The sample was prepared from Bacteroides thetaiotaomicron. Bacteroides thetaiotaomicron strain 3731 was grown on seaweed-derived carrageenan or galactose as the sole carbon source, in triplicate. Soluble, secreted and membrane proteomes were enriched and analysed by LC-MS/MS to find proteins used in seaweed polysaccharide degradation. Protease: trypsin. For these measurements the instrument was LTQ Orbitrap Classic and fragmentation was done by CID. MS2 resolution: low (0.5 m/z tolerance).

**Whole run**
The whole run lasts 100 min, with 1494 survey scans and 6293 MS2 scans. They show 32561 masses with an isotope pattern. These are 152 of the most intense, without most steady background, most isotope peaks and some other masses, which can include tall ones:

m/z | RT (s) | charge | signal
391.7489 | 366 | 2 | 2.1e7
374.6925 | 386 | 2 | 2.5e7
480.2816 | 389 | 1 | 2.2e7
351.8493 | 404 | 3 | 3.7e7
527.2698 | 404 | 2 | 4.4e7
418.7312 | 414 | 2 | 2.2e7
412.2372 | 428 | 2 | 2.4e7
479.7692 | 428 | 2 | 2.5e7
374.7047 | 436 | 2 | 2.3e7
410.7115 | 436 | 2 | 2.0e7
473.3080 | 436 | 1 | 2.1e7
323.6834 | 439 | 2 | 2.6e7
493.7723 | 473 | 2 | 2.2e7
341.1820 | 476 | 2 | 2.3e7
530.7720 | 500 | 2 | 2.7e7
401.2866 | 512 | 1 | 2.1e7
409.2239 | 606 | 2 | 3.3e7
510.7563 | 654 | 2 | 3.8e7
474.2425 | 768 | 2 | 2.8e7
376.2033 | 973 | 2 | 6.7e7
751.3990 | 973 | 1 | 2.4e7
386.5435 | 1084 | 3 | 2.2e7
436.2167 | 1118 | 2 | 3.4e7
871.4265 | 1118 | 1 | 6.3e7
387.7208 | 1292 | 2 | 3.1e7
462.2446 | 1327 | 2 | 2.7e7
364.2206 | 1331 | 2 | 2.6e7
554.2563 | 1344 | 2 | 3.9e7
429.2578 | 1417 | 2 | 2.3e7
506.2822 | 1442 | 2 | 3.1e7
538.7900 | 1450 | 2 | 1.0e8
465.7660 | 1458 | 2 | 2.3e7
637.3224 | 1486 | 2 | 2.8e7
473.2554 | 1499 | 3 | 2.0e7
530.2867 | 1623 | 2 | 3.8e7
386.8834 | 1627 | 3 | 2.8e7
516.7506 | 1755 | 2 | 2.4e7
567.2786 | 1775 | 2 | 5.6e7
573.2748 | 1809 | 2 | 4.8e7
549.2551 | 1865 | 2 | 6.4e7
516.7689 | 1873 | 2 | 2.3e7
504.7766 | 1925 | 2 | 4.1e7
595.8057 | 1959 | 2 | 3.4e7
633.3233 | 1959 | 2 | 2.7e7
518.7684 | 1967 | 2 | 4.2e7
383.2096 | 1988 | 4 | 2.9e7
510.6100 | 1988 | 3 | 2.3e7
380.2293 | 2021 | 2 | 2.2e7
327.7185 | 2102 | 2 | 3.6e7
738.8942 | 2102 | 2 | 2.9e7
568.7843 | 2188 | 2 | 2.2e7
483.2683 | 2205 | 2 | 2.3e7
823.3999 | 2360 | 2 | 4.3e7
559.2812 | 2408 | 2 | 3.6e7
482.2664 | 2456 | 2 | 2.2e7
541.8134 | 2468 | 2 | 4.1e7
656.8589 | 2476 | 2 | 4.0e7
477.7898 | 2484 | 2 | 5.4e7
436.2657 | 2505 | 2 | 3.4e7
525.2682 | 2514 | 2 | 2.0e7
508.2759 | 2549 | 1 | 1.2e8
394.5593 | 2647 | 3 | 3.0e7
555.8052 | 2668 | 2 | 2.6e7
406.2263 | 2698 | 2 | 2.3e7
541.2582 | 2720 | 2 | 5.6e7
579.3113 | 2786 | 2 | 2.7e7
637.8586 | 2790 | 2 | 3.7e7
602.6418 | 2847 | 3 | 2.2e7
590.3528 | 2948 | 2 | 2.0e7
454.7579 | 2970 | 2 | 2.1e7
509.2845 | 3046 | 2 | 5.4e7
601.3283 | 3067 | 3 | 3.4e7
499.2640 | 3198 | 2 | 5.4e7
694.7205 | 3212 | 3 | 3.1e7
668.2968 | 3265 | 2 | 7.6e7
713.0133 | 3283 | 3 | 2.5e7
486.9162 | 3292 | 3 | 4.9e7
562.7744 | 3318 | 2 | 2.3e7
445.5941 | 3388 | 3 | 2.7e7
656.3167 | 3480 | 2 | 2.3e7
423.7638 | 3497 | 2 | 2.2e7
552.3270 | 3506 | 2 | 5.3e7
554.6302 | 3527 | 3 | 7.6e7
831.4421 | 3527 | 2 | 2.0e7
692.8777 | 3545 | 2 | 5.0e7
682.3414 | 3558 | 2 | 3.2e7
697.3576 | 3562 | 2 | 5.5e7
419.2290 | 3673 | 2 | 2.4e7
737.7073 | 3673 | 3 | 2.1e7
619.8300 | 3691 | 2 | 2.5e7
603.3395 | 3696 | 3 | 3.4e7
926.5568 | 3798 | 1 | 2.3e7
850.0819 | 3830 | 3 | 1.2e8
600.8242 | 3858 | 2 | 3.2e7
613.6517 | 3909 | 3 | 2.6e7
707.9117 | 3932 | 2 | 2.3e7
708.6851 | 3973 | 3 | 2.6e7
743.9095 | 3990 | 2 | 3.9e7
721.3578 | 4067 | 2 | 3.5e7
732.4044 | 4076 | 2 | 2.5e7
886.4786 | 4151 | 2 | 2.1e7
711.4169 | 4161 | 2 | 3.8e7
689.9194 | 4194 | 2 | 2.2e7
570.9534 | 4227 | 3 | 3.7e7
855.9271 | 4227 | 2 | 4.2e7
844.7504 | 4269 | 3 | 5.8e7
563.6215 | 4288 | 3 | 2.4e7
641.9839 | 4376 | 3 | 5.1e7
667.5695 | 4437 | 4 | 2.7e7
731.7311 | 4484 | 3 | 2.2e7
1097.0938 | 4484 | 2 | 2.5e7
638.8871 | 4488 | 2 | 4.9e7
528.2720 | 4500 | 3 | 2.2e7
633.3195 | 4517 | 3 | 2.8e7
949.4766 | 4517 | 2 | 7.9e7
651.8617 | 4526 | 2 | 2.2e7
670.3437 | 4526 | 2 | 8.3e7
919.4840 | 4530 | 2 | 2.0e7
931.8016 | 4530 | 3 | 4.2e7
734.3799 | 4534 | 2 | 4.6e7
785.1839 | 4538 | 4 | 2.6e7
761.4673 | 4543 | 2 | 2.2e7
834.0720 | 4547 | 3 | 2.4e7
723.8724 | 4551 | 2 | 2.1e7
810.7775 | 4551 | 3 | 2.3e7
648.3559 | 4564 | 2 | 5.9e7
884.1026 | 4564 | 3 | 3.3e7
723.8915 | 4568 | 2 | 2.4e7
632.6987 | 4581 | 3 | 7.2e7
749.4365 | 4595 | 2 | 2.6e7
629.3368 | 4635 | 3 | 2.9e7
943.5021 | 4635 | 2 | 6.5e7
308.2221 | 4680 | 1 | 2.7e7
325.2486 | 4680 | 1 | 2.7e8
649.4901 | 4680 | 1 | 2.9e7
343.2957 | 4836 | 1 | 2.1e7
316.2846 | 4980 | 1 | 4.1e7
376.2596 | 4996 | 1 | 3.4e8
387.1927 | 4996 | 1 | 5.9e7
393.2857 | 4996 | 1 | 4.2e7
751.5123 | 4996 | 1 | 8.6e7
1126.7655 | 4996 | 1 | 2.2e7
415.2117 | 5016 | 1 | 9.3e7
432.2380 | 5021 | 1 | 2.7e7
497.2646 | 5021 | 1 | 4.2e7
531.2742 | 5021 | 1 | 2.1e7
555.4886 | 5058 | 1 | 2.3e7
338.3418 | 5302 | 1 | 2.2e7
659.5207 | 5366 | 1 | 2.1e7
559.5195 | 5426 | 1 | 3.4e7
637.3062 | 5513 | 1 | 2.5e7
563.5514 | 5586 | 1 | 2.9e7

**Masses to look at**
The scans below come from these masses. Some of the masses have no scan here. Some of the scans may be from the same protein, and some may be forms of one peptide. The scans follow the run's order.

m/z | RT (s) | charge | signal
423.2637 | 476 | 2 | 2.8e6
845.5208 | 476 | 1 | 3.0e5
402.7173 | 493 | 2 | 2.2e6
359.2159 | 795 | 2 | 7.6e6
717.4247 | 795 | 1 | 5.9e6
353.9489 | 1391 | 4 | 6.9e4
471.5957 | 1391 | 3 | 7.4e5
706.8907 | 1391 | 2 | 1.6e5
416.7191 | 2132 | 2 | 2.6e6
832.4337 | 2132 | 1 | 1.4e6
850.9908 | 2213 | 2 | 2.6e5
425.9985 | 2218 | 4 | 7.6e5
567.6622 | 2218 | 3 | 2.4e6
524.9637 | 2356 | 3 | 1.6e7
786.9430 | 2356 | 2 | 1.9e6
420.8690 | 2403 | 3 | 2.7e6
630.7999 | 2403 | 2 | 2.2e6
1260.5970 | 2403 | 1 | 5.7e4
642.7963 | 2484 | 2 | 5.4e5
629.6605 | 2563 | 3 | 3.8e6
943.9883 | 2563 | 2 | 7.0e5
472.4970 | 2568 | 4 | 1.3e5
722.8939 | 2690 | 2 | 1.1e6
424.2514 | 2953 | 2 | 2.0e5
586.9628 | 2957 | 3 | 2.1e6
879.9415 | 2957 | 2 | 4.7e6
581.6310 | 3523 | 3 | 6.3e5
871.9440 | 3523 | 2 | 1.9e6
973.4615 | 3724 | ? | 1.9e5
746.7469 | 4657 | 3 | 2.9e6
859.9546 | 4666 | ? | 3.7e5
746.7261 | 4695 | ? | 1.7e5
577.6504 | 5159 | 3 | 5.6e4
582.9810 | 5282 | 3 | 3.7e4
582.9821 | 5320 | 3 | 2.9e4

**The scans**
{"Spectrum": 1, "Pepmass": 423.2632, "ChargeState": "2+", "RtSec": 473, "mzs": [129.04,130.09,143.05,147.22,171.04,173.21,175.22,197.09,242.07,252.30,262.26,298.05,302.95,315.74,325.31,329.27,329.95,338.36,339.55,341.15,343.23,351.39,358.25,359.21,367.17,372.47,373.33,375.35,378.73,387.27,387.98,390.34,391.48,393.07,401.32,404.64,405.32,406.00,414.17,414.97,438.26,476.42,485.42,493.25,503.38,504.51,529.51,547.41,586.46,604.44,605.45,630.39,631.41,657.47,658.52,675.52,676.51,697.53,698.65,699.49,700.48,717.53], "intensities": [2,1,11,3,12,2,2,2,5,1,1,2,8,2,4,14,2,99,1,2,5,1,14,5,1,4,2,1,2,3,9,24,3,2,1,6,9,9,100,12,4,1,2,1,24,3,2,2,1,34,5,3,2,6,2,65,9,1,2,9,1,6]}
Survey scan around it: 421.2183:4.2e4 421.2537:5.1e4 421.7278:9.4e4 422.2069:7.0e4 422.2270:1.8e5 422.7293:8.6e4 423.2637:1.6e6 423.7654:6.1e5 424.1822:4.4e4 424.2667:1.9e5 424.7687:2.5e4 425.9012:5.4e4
Peak annotations:
mz,ion
147.22,y1
390.34,y3
503.38,y4
604.44,y5
302.95,y5^2
675.52,y6
338.36,y6^2
387.98,y7^2
171.04,b2
242.07,b3
343.23,b4
699.49,b7
657.47,y6-H2O
329.27,y6-H2O^2
325.31,b4-H2O
438.26,b5-H2O
143.05,a2
414.17,precursor-H2O^2
391.48,y3 iso1
504.51,y4 iso1
605.45,y5 iso1
676.51,y6 iso1
700.48,b7 iso1
Candidate: AVATISRK
Estimated probability: 99%
Not ruled out: -

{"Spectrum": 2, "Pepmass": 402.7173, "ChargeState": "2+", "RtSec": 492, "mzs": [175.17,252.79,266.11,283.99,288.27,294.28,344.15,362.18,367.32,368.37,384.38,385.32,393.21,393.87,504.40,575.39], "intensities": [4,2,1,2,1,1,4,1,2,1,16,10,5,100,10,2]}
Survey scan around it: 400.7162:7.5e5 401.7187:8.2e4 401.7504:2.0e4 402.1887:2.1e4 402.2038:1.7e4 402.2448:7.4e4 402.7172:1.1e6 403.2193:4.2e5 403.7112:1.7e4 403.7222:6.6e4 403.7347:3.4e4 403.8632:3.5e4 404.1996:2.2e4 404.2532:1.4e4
Peak annotations:
mz,ion
294.28,y2
504.40,y4
283.99,b3-NH3
393.87,precursor-H2O^2
Candidate: QTAPIM(ox)K
Estimated probability: 50%
Not ruled out: -

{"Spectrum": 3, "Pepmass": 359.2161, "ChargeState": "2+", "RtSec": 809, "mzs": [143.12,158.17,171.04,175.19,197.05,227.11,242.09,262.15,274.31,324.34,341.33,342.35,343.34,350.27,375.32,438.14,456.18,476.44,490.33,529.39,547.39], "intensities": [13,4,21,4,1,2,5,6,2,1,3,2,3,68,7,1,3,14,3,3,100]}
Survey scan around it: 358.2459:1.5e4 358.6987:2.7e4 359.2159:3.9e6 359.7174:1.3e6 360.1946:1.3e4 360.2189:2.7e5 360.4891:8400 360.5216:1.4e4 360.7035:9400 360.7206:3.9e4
Against scan 1, this peptide measures about 128.09 Da lighter. Recurring here: scan 1's b2, b3 and b4. Moved by the same mass: that scan's y3 to 262.15 (y2 here), y4 to 375.32 (y3 here), y5 to 476.44 (y4 here), y6 to 547.39 (y5 here).
Peak annotations:
mz,ion
175.19,y1
262.15,y2
375.32,y3
476.44,y4
547.39,y5
171.04,b2
242.09,b3
343.34,b4
456.18,b5
158.17,y1-NH3
529.39,y5-H2O
143.12,a2
350.27,precursor-H2O^2
Candidate: AVATISR
Estimated probability: 99%
Not ruled out: -

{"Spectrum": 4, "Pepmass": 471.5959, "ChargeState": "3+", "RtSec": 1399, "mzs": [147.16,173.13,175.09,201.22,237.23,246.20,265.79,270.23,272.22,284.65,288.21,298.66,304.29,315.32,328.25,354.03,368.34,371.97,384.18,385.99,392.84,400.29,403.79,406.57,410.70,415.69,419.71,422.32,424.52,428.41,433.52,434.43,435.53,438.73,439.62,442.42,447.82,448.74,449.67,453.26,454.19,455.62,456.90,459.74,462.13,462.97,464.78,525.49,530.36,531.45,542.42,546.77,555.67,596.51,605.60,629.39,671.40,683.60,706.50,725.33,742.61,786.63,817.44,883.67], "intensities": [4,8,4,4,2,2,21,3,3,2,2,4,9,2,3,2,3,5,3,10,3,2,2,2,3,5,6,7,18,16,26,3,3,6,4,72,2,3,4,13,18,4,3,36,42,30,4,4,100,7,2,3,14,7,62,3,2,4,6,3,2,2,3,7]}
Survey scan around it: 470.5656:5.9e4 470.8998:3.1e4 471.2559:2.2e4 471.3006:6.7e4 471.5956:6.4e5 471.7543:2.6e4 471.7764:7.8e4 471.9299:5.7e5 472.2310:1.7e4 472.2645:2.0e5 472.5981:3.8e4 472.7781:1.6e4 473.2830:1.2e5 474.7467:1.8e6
Peak annotations:
mz,ion
304.29,y2
530.36,y4
265.79,y4^2
629.39,y5
817.44,y7
596.51,b5
683.60,b6
392.84,b7^2
883.67,b8
442.42,b8^2
555.67,b10^2
368.34,b3-H2O
433.52,b8-H2O^2
531.45,y4 iso1
Candidate: KKEPISTVPEER
Estimated probability: 99%
Not ruled out: -

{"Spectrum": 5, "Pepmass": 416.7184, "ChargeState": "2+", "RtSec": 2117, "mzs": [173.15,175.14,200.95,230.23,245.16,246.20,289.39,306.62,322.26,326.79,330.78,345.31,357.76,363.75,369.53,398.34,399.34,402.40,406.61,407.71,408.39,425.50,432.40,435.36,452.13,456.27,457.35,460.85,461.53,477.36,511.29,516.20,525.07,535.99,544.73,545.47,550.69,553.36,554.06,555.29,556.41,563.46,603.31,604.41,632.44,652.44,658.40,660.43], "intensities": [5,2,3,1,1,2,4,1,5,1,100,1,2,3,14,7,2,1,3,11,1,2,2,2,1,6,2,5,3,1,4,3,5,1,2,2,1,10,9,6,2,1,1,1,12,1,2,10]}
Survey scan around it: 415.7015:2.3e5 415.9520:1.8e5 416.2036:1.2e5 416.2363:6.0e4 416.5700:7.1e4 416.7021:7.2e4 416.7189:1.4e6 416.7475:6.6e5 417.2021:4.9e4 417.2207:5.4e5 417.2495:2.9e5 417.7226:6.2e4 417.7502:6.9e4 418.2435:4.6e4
Peak annotations:
mz,ion
322.26,y2
435.36,y3
660.43,y5
330.78,y5^2
173.15,b2
398.34,b4
511.29,b5
407.71,precursor-H2O^2
399.34,b4 iso1
Candidate: GDPQLFR
Estimated probability: 98%
Not ruled out: -

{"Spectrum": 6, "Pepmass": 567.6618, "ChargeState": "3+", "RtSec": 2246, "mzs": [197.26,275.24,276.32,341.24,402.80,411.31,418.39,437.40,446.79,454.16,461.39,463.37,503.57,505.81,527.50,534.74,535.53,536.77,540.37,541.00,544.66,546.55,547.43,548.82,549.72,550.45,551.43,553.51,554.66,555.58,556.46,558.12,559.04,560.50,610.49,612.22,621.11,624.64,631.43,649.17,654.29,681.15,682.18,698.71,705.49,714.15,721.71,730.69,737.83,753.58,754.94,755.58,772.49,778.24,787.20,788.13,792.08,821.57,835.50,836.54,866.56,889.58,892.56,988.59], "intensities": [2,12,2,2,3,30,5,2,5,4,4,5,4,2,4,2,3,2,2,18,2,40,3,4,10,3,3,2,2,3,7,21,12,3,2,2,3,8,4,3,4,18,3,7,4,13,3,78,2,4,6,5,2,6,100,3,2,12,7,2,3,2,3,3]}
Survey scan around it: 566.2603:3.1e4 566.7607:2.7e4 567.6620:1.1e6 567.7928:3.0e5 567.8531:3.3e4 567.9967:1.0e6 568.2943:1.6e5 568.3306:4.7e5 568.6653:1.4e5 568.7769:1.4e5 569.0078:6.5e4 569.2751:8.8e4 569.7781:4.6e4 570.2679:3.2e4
Peak annotations:
mz,ion
275.24,y2
631.43,y6
835.50,y8
418.39,y8^2
624.64,y12^2
681.15,y13^2
730.69,y14^2
787.20,y15^2
341.24,b3
753.58,b7
866.56,b8
714.15,b14^2
558.12,y11-H2O^2
836.54,y8 iso1
Candidate: KIVINQGLGM(ox)AVADKK
Estimated probability: 99%
Not ruled out: -

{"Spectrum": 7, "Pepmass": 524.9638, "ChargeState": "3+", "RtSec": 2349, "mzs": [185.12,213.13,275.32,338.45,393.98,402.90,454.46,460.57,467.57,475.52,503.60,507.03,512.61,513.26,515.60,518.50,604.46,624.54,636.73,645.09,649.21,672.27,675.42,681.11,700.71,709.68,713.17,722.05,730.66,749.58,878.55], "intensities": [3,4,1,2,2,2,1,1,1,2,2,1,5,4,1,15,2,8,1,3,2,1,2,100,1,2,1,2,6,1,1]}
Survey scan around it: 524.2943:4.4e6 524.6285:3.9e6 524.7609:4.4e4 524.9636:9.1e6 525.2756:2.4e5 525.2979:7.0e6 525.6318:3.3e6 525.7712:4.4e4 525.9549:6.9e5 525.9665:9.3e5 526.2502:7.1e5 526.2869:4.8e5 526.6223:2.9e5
Compared with scan 6, this peptide measures about 128.09 Da lighter. Shared peaks include scan 6's y12^2, y13^2 and y14^2. Moved by the same mass: that scan's b3 to 213.13 (b2 here).
Peak annotations:
mz,ion
624.54,y12^2
681.11,y13^2
730.66,y14^2
213.13,b2
185.12,a2
Candidate: IVINQGLGM(ox)AVADKK
Estimated probability: 90%
Not ruled out: -

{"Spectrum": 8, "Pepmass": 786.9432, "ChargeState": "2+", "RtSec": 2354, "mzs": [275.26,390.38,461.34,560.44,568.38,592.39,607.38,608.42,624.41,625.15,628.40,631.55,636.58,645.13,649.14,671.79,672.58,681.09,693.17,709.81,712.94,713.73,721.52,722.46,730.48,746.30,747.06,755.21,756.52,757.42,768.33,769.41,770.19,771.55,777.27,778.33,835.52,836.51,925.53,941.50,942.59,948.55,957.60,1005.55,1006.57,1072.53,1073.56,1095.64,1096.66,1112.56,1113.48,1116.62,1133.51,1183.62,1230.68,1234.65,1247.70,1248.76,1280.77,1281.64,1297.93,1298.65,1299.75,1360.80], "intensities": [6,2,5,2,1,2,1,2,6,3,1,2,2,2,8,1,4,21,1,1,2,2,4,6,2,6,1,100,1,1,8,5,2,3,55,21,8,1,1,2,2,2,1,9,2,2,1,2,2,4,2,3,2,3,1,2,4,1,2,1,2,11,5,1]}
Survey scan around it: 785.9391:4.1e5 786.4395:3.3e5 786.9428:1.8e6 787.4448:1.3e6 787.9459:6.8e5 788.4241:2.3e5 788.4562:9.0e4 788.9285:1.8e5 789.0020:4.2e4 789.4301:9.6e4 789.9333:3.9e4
The same neutral mass as scan 7, at another charge and at about the same time. Shared peaks include that scan's y12^2, y13^2 and y14^2.
Peak annotations:
mz,ion
275.26,y2
461.34,y4
560.44,y5
631.55,y6
835.52,y8
1005.55,y10
1247.70,y12
624.41,y12^2
681.09,y13^2
730.48,y14^2
1112.56,b11
1183.62,b12
1298.65,b13
1116.62,y11-NH3
836.51,y8 iso1
1006.57,y10 iso1
1113.48,b11 iso1
1248.76,y12 iso1
1299.75,b13 iso1
Candidate: IVINQGLGM(ox)AVADKK
Estimated probability: 99%
Not ruled out: -

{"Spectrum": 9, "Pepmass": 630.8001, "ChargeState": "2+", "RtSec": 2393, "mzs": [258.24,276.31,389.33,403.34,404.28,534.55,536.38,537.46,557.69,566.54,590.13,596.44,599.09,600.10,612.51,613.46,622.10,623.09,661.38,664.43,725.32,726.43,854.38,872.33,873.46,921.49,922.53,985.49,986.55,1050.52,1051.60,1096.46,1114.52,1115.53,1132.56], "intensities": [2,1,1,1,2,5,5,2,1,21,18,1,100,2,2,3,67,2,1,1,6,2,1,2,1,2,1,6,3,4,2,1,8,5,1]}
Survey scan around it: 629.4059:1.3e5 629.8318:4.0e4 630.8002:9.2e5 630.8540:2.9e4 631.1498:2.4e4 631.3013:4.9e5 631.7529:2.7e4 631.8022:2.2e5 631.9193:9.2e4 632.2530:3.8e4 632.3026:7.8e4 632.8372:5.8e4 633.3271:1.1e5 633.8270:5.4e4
Peak annotations:
mz,ion
536.38,y4
566.54,y8^2
725.32,b5
872.33,b6
985.49,b7
854.38,b6-H2O
1096.46,b8-H2O
622.10,precursor-H2O^2
537.46,y4 iso1
726.43,b5 iso1
873.46,b6 iso1
986.55,b7 iso1
Candidate: ERM(ox)YEFLEK
Estimated probability: 99%
Not ruled out: -

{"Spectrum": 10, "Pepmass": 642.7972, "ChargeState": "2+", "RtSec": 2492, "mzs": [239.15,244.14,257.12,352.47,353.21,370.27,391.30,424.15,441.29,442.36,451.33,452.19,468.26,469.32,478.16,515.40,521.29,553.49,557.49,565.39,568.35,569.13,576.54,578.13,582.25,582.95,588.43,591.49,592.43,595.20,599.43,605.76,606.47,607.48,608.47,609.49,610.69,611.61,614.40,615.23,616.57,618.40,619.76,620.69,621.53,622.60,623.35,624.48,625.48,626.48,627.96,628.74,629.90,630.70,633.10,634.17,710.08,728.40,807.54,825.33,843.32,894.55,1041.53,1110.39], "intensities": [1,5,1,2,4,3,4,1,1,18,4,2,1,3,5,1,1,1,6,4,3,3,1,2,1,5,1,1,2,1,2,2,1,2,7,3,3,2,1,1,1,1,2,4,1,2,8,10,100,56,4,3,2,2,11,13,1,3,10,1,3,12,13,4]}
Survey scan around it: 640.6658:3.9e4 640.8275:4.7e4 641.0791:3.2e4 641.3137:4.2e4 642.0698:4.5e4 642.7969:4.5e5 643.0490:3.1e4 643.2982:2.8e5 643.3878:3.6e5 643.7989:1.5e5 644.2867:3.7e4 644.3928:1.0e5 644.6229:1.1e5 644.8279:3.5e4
Peak annotations:
mz,ion
442.36,y4
557.49,y5
807.54,y7
894.55,y8
1041.53,y9
244.14,b2
391.30,b3
478.16,b4
728.40,b6
843.32,b7
1110.39,b10
623.35,b5-H2O
624.48,b5-NH3
634.17,precursor-H2O^2
Candidate: DQFSYSDPAVR
Estimated probability: 99%
Not ruled out: -

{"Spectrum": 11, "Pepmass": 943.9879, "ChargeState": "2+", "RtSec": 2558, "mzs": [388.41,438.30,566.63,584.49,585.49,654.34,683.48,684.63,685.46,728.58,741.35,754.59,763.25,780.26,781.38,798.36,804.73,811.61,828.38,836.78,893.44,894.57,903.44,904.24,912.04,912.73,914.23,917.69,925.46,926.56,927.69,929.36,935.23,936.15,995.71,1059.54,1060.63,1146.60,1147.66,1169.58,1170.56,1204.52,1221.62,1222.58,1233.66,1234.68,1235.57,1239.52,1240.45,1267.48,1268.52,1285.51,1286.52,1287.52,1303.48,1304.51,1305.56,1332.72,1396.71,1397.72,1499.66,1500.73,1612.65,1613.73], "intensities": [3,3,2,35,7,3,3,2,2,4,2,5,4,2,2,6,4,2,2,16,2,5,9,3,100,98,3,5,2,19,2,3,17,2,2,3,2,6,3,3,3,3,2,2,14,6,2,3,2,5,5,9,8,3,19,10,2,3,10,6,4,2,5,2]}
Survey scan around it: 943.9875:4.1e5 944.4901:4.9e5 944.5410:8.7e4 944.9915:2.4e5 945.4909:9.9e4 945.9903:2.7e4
Peak annotations:
mz,ion
584.49,y5
683.48,y6
811.61,y7
1059.54,y9
1146.60,y10
1233.66,y11
1396.71,y12
836.78,y14^2
654.34,b5
741.35,b6
828.38,b7
929.36,b8
1204.52,b10
1303.48,b11
1499.66,b13
1612.65,b14
1285.51,b11-H2O
935.23,precursor-H2O^2
585.49,y5 iso1
684.63,y6 iso1
1060.63,y9 iso1
1147.66,y10 iso1
1234.68,y11 iso1
1304.51,b11 iso1
1397.72,y12 iso1
1500.73,b13 iso1
1613.73,b14 iso1
Candidate: SQFQYSSTM(ox)QVPVLKK
Estimated probability: 99%
Not ruled out: -

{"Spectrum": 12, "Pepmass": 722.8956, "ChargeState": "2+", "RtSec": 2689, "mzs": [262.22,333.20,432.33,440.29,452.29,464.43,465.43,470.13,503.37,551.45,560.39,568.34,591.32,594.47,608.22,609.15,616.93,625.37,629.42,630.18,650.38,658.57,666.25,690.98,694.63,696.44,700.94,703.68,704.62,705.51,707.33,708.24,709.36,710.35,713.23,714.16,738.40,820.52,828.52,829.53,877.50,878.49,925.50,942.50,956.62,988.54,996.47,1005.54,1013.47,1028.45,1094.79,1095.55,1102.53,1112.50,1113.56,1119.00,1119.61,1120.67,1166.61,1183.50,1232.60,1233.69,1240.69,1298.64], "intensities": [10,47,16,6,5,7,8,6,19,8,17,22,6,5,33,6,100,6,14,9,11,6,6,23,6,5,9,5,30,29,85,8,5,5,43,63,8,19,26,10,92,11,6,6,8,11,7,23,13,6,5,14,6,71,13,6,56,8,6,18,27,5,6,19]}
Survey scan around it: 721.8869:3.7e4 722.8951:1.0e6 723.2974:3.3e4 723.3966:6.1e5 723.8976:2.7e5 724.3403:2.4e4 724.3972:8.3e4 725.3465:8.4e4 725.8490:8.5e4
Relative to scan 8, this peptide measures about 128.10 Da lighter. Shared peaks include that scan's b11, b12 and b13. Shifted by that mass: scan 8's y4 to 333.20 (y3 here), y5 to 432.33 (y4 here), y6 to 503.37 (y5 here), y8 to 707.33 (y7 here), y10 to 877.50 (y9 here).
Peak annotations:
mz,ion
262.22,y2
333.20,y3
432.33,y4
503.37,y5
650.38,y6
707.33,y7
820.52,y8
877.50,y9
1005.54,y10
1119.61,y11
560.39,y11^2
1232.60,y12
616.93,y12^2
440.29,b4
568.34,b5
625.37,b6
738.40,b7
942.50,b9
1013.47,b10
1112.50,b11
1183.50,b12
1298.64,b13
988.54,y10-NH3
1102.53,y11-NH3
925.50,b9-NH3
996.47,b10-NH3
1094.79,b11-H2O
1095.55,b11-NH3
1166.61,b12-NH3
551.45,b5-NH3 or y11-H2O^2
608.22,b6-NH3 or y12-H2O^2
714.16,precursor-H2O^2
708.24,y7 iso1
878.49,y9 iso1
1113.56,b11 iso1
1120.67,y11 iso1
1233.69,y12 iso1
Candidate: IVINQGLGM(ox)AVADK
Estimated probability: 99%
Not ruled out: -

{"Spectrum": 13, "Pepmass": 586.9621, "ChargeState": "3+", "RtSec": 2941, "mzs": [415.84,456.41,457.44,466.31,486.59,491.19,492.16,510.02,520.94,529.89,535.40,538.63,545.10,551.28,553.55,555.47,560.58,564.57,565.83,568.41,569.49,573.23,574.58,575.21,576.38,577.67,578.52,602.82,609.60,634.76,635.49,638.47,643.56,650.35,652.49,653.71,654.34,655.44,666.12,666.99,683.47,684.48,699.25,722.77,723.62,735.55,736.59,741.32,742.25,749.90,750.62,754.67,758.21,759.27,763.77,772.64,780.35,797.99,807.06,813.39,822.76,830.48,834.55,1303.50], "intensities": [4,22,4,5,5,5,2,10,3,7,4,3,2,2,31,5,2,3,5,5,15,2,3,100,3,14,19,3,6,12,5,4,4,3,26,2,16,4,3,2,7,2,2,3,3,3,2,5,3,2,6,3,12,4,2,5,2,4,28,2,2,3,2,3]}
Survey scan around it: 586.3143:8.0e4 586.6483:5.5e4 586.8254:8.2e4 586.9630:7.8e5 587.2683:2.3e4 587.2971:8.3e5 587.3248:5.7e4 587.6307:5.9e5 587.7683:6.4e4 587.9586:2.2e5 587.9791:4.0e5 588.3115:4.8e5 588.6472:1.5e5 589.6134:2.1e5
Compared with scan 11, this peptide measures about 128.10 Da lighter. Recurring here: that scan's b5 and b6. Moved by the same mass, divided by the ion's charge: scan 11's y5 to 456.41 (y4 here), y6 to 555.47 (y5 here), y7 to 683.47 (y6 here), y14^2 to 772.64 (y13^2 here).
Peak annotations:
mz,ion
456.41,y4
555.47,y5
683.47,y6
830.48,y7
415.84,y7^2
466.31,y8^2
510.02,y9^2
553.55,y10^2
634.76,y11^2
772.64,y13^2
491.19,b4
654.34,b5
741.32,b6
602.82,b10^2
652.49,b11^2
807.06,b14^2
457.44,y4 iso1
655.44,b5 iso1
684.48,y6 iso1
742.25,b6 iso1
Candidate: SQFQYSSTM(ox)QVPVLK
Estimated probability: 99%
Not ruled out: -

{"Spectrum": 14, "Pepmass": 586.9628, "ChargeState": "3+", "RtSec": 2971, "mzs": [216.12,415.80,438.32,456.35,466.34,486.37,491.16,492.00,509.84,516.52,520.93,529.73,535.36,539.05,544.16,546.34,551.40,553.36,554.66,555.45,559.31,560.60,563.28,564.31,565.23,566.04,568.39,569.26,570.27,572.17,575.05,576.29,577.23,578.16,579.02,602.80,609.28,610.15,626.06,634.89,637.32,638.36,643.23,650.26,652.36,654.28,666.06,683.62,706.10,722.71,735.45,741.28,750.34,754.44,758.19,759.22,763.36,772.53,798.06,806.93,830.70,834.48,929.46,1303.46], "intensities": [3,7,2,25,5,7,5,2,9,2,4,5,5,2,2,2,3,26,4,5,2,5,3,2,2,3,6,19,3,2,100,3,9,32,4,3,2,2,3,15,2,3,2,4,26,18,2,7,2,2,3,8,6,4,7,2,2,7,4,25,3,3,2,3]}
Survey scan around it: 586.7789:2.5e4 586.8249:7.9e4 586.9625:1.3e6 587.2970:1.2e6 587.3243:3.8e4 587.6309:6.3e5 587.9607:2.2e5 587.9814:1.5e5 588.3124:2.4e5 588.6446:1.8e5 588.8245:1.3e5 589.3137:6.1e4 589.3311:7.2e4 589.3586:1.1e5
Same precursor as scan 13 and at about the same time. Recurring here: scan 13's y5, y6, y7^2, y8^2, y9^2, y10^2, y11^2 and y13^2.
Peak annotations:
mz,ion
456.35,y4
555.45,y5
683.62,y6
415.80,y7^2
466.34,y8^2
509.84,y9^2
553.36,y10^2
634.89,y11^2
772.53,y13^2
216.12,b2
491.16,b4
654.28,b5
741.28,b6
929.46,b8
602.80,b10^2
1303.46,b11
652.36,b11^2
750.34,b13^2
806.93,b14^2
637.32,b5-NH3
529.73,b9-H2O^2
798.06,b14-H2O^2
492.00,b4 iso1
Candidate: SQFQYSSTM(ox)QVPVLK
Estimated probability: 99%
Not ruled out: -

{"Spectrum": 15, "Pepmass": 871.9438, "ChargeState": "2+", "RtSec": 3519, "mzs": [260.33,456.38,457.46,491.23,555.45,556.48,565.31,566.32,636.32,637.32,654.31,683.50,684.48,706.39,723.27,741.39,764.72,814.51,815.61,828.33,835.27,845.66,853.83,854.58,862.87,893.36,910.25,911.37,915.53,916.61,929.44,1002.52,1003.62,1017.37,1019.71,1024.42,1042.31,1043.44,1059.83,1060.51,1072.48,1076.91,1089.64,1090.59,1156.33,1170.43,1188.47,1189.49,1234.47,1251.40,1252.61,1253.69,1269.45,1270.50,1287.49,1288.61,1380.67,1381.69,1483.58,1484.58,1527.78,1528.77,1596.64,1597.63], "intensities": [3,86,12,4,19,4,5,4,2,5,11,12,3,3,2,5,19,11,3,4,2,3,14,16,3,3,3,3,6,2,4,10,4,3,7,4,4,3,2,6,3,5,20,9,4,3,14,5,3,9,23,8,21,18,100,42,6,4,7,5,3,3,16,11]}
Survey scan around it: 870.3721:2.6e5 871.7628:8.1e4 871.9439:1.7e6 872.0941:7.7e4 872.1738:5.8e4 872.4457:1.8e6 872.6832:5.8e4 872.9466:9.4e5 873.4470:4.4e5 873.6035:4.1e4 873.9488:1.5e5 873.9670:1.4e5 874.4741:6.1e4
Compared with scan 13, this peptide measures about 15.99 Da lighter. The peaks in common include scan 13's b4, b5, b6, y4, y5 and y6. Shifted by that mass, divided by the ion's charge: that scan's y7 to 814.51, y13^2 to 764.72.
Peak annotations:
mz,ion
260.33,y2
456.38,y4
555.45,y5
683.50,y6
814.51,y7
915.53,y8
1002.52,y9
1089.64,y10
1252.61,y11
1380.67,y12
1527.78,y13
764.72,y13^2
491.23,b4
654.31,b5
741.39,b6
828.33,b7
929.44,b8
1060.51,b9
1188.47,b10
1287.49,b11
1483.58,b13
1596.64,b14
1072.48,y10-NH3
636.32,b5-H2O
637.32,b5-NH3
723.27,b6-H2O
1042.31,b9-H2O
1170.43,b10-H2O
1269.45,b11-H2O
457.46,y4 iso1
556.48,y5 iso1
684.48,y6 iso1
815.61,y7 iso1
916.61,y8 iso1
1003.62,y9 iso1
1090.59,y10 iso1
1189.49,b10 iso1
1253.69,y11 iso1
1270.50,b11-H2O iso1
1288.61,b11 iso1
1381.69,y12 iso1
1484.58,b13 iso1
1528.77,y13 iso1
1597.63,b14 iso1
Candidate: SQFQYSSTMQVPVLK
Estimated probability: 99%
Not ruled out: -

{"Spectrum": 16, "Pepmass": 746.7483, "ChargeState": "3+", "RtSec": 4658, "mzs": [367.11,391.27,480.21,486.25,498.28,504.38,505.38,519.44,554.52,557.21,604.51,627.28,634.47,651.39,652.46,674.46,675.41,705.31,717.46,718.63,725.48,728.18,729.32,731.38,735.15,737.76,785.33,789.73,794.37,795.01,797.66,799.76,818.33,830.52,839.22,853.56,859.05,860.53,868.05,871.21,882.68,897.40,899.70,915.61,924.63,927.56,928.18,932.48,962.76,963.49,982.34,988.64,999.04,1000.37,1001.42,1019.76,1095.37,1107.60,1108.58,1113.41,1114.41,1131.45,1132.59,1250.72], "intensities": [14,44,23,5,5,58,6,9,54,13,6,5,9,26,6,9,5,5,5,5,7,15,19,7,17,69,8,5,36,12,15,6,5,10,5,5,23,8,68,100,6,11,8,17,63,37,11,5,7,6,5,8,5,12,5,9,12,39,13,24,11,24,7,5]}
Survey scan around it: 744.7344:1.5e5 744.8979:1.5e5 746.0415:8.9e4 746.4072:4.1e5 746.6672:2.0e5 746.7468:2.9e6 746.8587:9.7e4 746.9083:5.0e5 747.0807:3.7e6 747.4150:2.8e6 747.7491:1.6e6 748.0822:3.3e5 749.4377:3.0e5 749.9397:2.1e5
Peak annotations:
mz,ion
391.27,y3
504.38,y4
651.39,y5
897.40,y7
1107.60,y9
554.52,y9^2
797.66,y14^2
871.21,y15^2
927.56,y16^2
498.28,b5
830.52,b8
1131.45,b11
794.37,b15^2
868.05,b16^2
924.63,b17^2
486.25,y4-H2O
480.21,b5-H2O
627.28,b6-H2O
859.05,b16-H2O^2
915.61,b17-H2O^2
505.38,y4 iso1
652.46,y5 iso1
1108.58,y9 iso1
1132.59,b11 iso1
Candidate: ELAALFNATSIPLFVFIPM(ox)K
Estimated probability: 99%
Not ruled out: -

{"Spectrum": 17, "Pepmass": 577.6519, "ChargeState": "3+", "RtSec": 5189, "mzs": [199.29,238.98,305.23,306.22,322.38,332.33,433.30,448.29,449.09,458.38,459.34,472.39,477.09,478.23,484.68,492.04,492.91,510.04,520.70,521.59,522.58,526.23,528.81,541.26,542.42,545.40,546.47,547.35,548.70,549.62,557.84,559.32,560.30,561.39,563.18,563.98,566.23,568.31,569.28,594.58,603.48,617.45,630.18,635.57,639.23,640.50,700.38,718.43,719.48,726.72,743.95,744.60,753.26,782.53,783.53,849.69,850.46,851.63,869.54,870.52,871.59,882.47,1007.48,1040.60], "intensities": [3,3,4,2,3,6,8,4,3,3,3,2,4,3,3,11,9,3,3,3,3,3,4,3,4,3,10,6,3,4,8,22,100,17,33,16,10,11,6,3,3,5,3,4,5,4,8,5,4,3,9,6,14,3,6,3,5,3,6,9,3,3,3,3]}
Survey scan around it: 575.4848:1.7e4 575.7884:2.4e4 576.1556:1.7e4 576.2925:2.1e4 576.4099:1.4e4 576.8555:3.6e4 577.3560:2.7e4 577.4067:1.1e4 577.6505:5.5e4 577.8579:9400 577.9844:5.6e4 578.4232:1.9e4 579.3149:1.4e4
Peak annotations:
mz,ion
332.33,y3
433.30,y4
546.47,y5
617.45,y6
718.43,y7
603.48,y11^2
526.23,b5
882.47,b8
743.95,y14-H2O^2
199.29,a2
700.38,b13^2 or y7-H2O
753.26,y14^2 or b7
Candidate: IIEVAINEMTAITGQK
Estimated probability: 99%
Not ruled out: -

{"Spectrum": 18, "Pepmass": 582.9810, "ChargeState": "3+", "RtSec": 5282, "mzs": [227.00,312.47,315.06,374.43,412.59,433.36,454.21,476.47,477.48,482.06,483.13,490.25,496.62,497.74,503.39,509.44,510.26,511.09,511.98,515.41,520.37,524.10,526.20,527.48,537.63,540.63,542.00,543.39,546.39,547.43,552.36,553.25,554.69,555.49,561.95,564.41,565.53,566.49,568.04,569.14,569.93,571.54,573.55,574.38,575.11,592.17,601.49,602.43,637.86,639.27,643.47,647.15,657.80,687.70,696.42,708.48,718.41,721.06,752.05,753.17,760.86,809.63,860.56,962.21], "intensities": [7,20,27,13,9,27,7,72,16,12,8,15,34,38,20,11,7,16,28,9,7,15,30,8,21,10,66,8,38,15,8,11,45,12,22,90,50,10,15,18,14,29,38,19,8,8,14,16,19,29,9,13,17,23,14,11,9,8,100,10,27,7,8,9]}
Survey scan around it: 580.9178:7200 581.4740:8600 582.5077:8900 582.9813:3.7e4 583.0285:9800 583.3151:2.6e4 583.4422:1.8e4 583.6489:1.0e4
Compared with scan 17, this peptide measures about 15.99 Da heavier. The peaks in common include scan 17's b5, y5 and y7.
Peak annotations:
mz,ion
546.39,y5
718.41,y7
497.74,y9^2
554.69,y10^2
647.15,y12^2
696.42,y13^2
760.86,y14^2
227.00,b2
526.20,b5
639.27,b6
515.41,b9^2
601.49,b11^2
657.80,b12^2
708.48,b13^2
433.36,y4 or y8^2
547.43,y5 iso1
Candidate: IIEVAINEM(ox)TAITGQK
Estimated probability: 99%
Not ruled out: -

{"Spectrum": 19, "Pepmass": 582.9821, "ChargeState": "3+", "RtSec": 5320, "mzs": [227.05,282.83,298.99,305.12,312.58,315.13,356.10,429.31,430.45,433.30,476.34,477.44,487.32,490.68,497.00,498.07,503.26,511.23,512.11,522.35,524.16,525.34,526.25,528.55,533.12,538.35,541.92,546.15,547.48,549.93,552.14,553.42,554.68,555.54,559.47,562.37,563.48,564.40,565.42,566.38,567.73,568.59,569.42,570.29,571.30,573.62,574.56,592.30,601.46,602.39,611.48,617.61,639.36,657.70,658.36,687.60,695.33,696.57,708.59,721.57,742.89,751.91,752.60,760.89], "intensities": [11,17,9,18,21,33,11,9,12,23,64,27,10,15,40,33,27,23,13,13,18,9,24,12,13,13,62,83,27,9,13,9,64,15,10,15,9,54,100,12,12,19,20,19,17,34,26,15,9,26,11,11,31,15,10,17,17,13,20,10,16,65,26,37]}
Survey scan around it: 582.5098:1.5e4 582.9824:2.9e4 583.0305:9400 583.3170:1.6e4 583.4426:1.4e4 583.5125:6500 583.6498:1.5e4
Same precursor as scan 18. The peaks in common include scan 18's b2, b5, b6, b11^2, b13^2, y5, y10^2 and y14^2.
Peak annotations:
mz,ion
546.15,y5
554.68,y10^2
611.48,y11^2
760.89,y14^2
227.05,b2
356.10,b3
526.25,b5
639.36,b6
601.46,b11^2
708.59,b13^2
433.30,y4 or y8^2
Candidate: IIEVAINEM(ox)TAITGQK
Estimated probability: 99%
Not ruled out: -

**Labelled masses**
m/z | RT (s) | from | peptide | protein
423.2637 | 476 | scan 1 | AVATISRK | rplE
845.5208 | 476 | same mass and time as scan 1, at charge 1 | AVATISRK | rplE
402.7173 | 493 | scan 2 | QTAPIM(ox)K (uncertain) | Redoxin domain-containing protein (A0A3E5H952), if the peptide is right
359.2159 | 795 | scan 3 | AVATISR | rplE
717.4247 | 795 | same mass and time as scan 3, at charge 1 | AVATISR | rplE
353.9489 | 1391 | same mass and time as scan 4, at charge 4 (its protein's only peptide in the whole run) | KKEPISTVPEER | C-GCAxxG-C-C family protein (A0A0P0F9Q1) (rests on one peptide)
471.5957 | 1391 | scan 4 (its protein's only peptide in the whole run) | KKEPISTVPEER | C-GCAxxG-C-C family protein (A0A0P0F9Q1) (rests on one peptide)
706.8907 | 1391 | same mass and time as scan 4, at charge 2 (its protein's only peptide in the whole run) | KKEPISTVPEER | C-GCAxxG-C-C family protein (A0A0P0F9Q1) (rests on one peptide)
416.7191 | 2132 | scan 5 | GDPQLFR | Redoxin domain-containing protein (A0A3E5H952)
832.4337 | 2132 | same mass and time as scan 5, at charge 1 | GDPQLFR | Redoxin domain-containing protein (A0A3E5H952)
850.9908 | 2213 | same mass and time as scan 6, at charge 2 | KIVINQGLGM(ox)AVADKK | rplE
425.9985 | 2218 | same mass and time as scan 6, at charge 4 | KIVINQGLGM(ox)AVADKK | rplE
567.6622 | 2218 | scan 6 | KIVINQGLGM(ox)AVADKK | rplE
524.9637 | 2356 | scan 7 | IVINQGLGM(ox)AVADKK | rplE
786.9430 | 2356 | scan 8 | IVINQGLGM(ox)AVADKK | rplE
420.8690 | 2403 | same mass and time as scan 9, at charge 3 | ERM(ox)YEFLEK | rplE
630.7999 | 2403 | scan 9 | ERM(ox)YEFLEK | rplE
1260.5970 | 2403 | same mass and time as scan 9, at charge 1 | ERM(ox)YEFLEK | rplE
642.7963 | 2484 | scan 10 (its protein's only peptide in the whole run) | DQFSYSDPAVR | Pyridoxamine 5'-phosphate oxidase family protein (A0AAW4ZE69) (rests on one peptide)
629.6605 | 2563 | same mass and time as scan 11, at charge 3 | SQFQYSSTM(ox)QVPVLKK | rplE
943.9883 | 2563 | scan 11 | SQFQYSSTM(ox)QVPVLKK | rplE
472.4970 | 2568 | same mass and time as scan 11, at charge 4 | SQFQYSSTM(ox)QVPVLKK | rplE
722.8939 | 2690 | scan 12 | IVINQGLGM(ox)AVADK | rplE
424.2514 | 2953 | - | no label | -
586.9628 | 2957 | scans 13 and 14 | SQFQYSSTM(ox)QVPVLK | rplE
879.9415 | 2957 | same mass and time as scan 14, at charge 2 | SQFQYSSTM(ox)QVPVLK | rplE
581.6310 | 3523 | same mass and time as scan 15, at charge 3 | SQFQYSSTMQVPVLK | rplE
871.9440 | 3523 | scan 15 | SQFQYSSTMQVPVLK | rplE
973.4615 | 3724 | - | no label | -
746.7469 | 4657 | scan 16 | ELAALFNATSIPLFVFIPM(ox)K | Redoxin domain-containing protein (A0A3E5H952)
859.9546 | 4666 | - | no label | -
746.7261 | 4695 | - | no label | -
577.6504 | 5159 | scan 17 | IIEVAINEMTAITGQK | rplE
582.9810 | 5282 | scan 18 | IIEVAINEM(ox)TAITGQK | rplE
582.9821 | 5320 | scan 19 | IIEVAINEM(ox)TAITGQK | rplE

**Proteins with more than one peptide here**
- Scans 1, 3, 6, 7, 8, 9, 11, 12, 13, 14, 15, 17, 18 and 19: 9 peptides of Large ribosomal subunit protein uL5 (rplE, Q8A488). These scans cover residues 21-75 and 97-105 of its 185 residues.
- Scans 5 and 16: 2 peptides of Redoxin domain-containing protein (KHY35_04620, A0A3E5H952). These scans cover residues 110-136 of its 154 residues. Scan 2 may belong here too.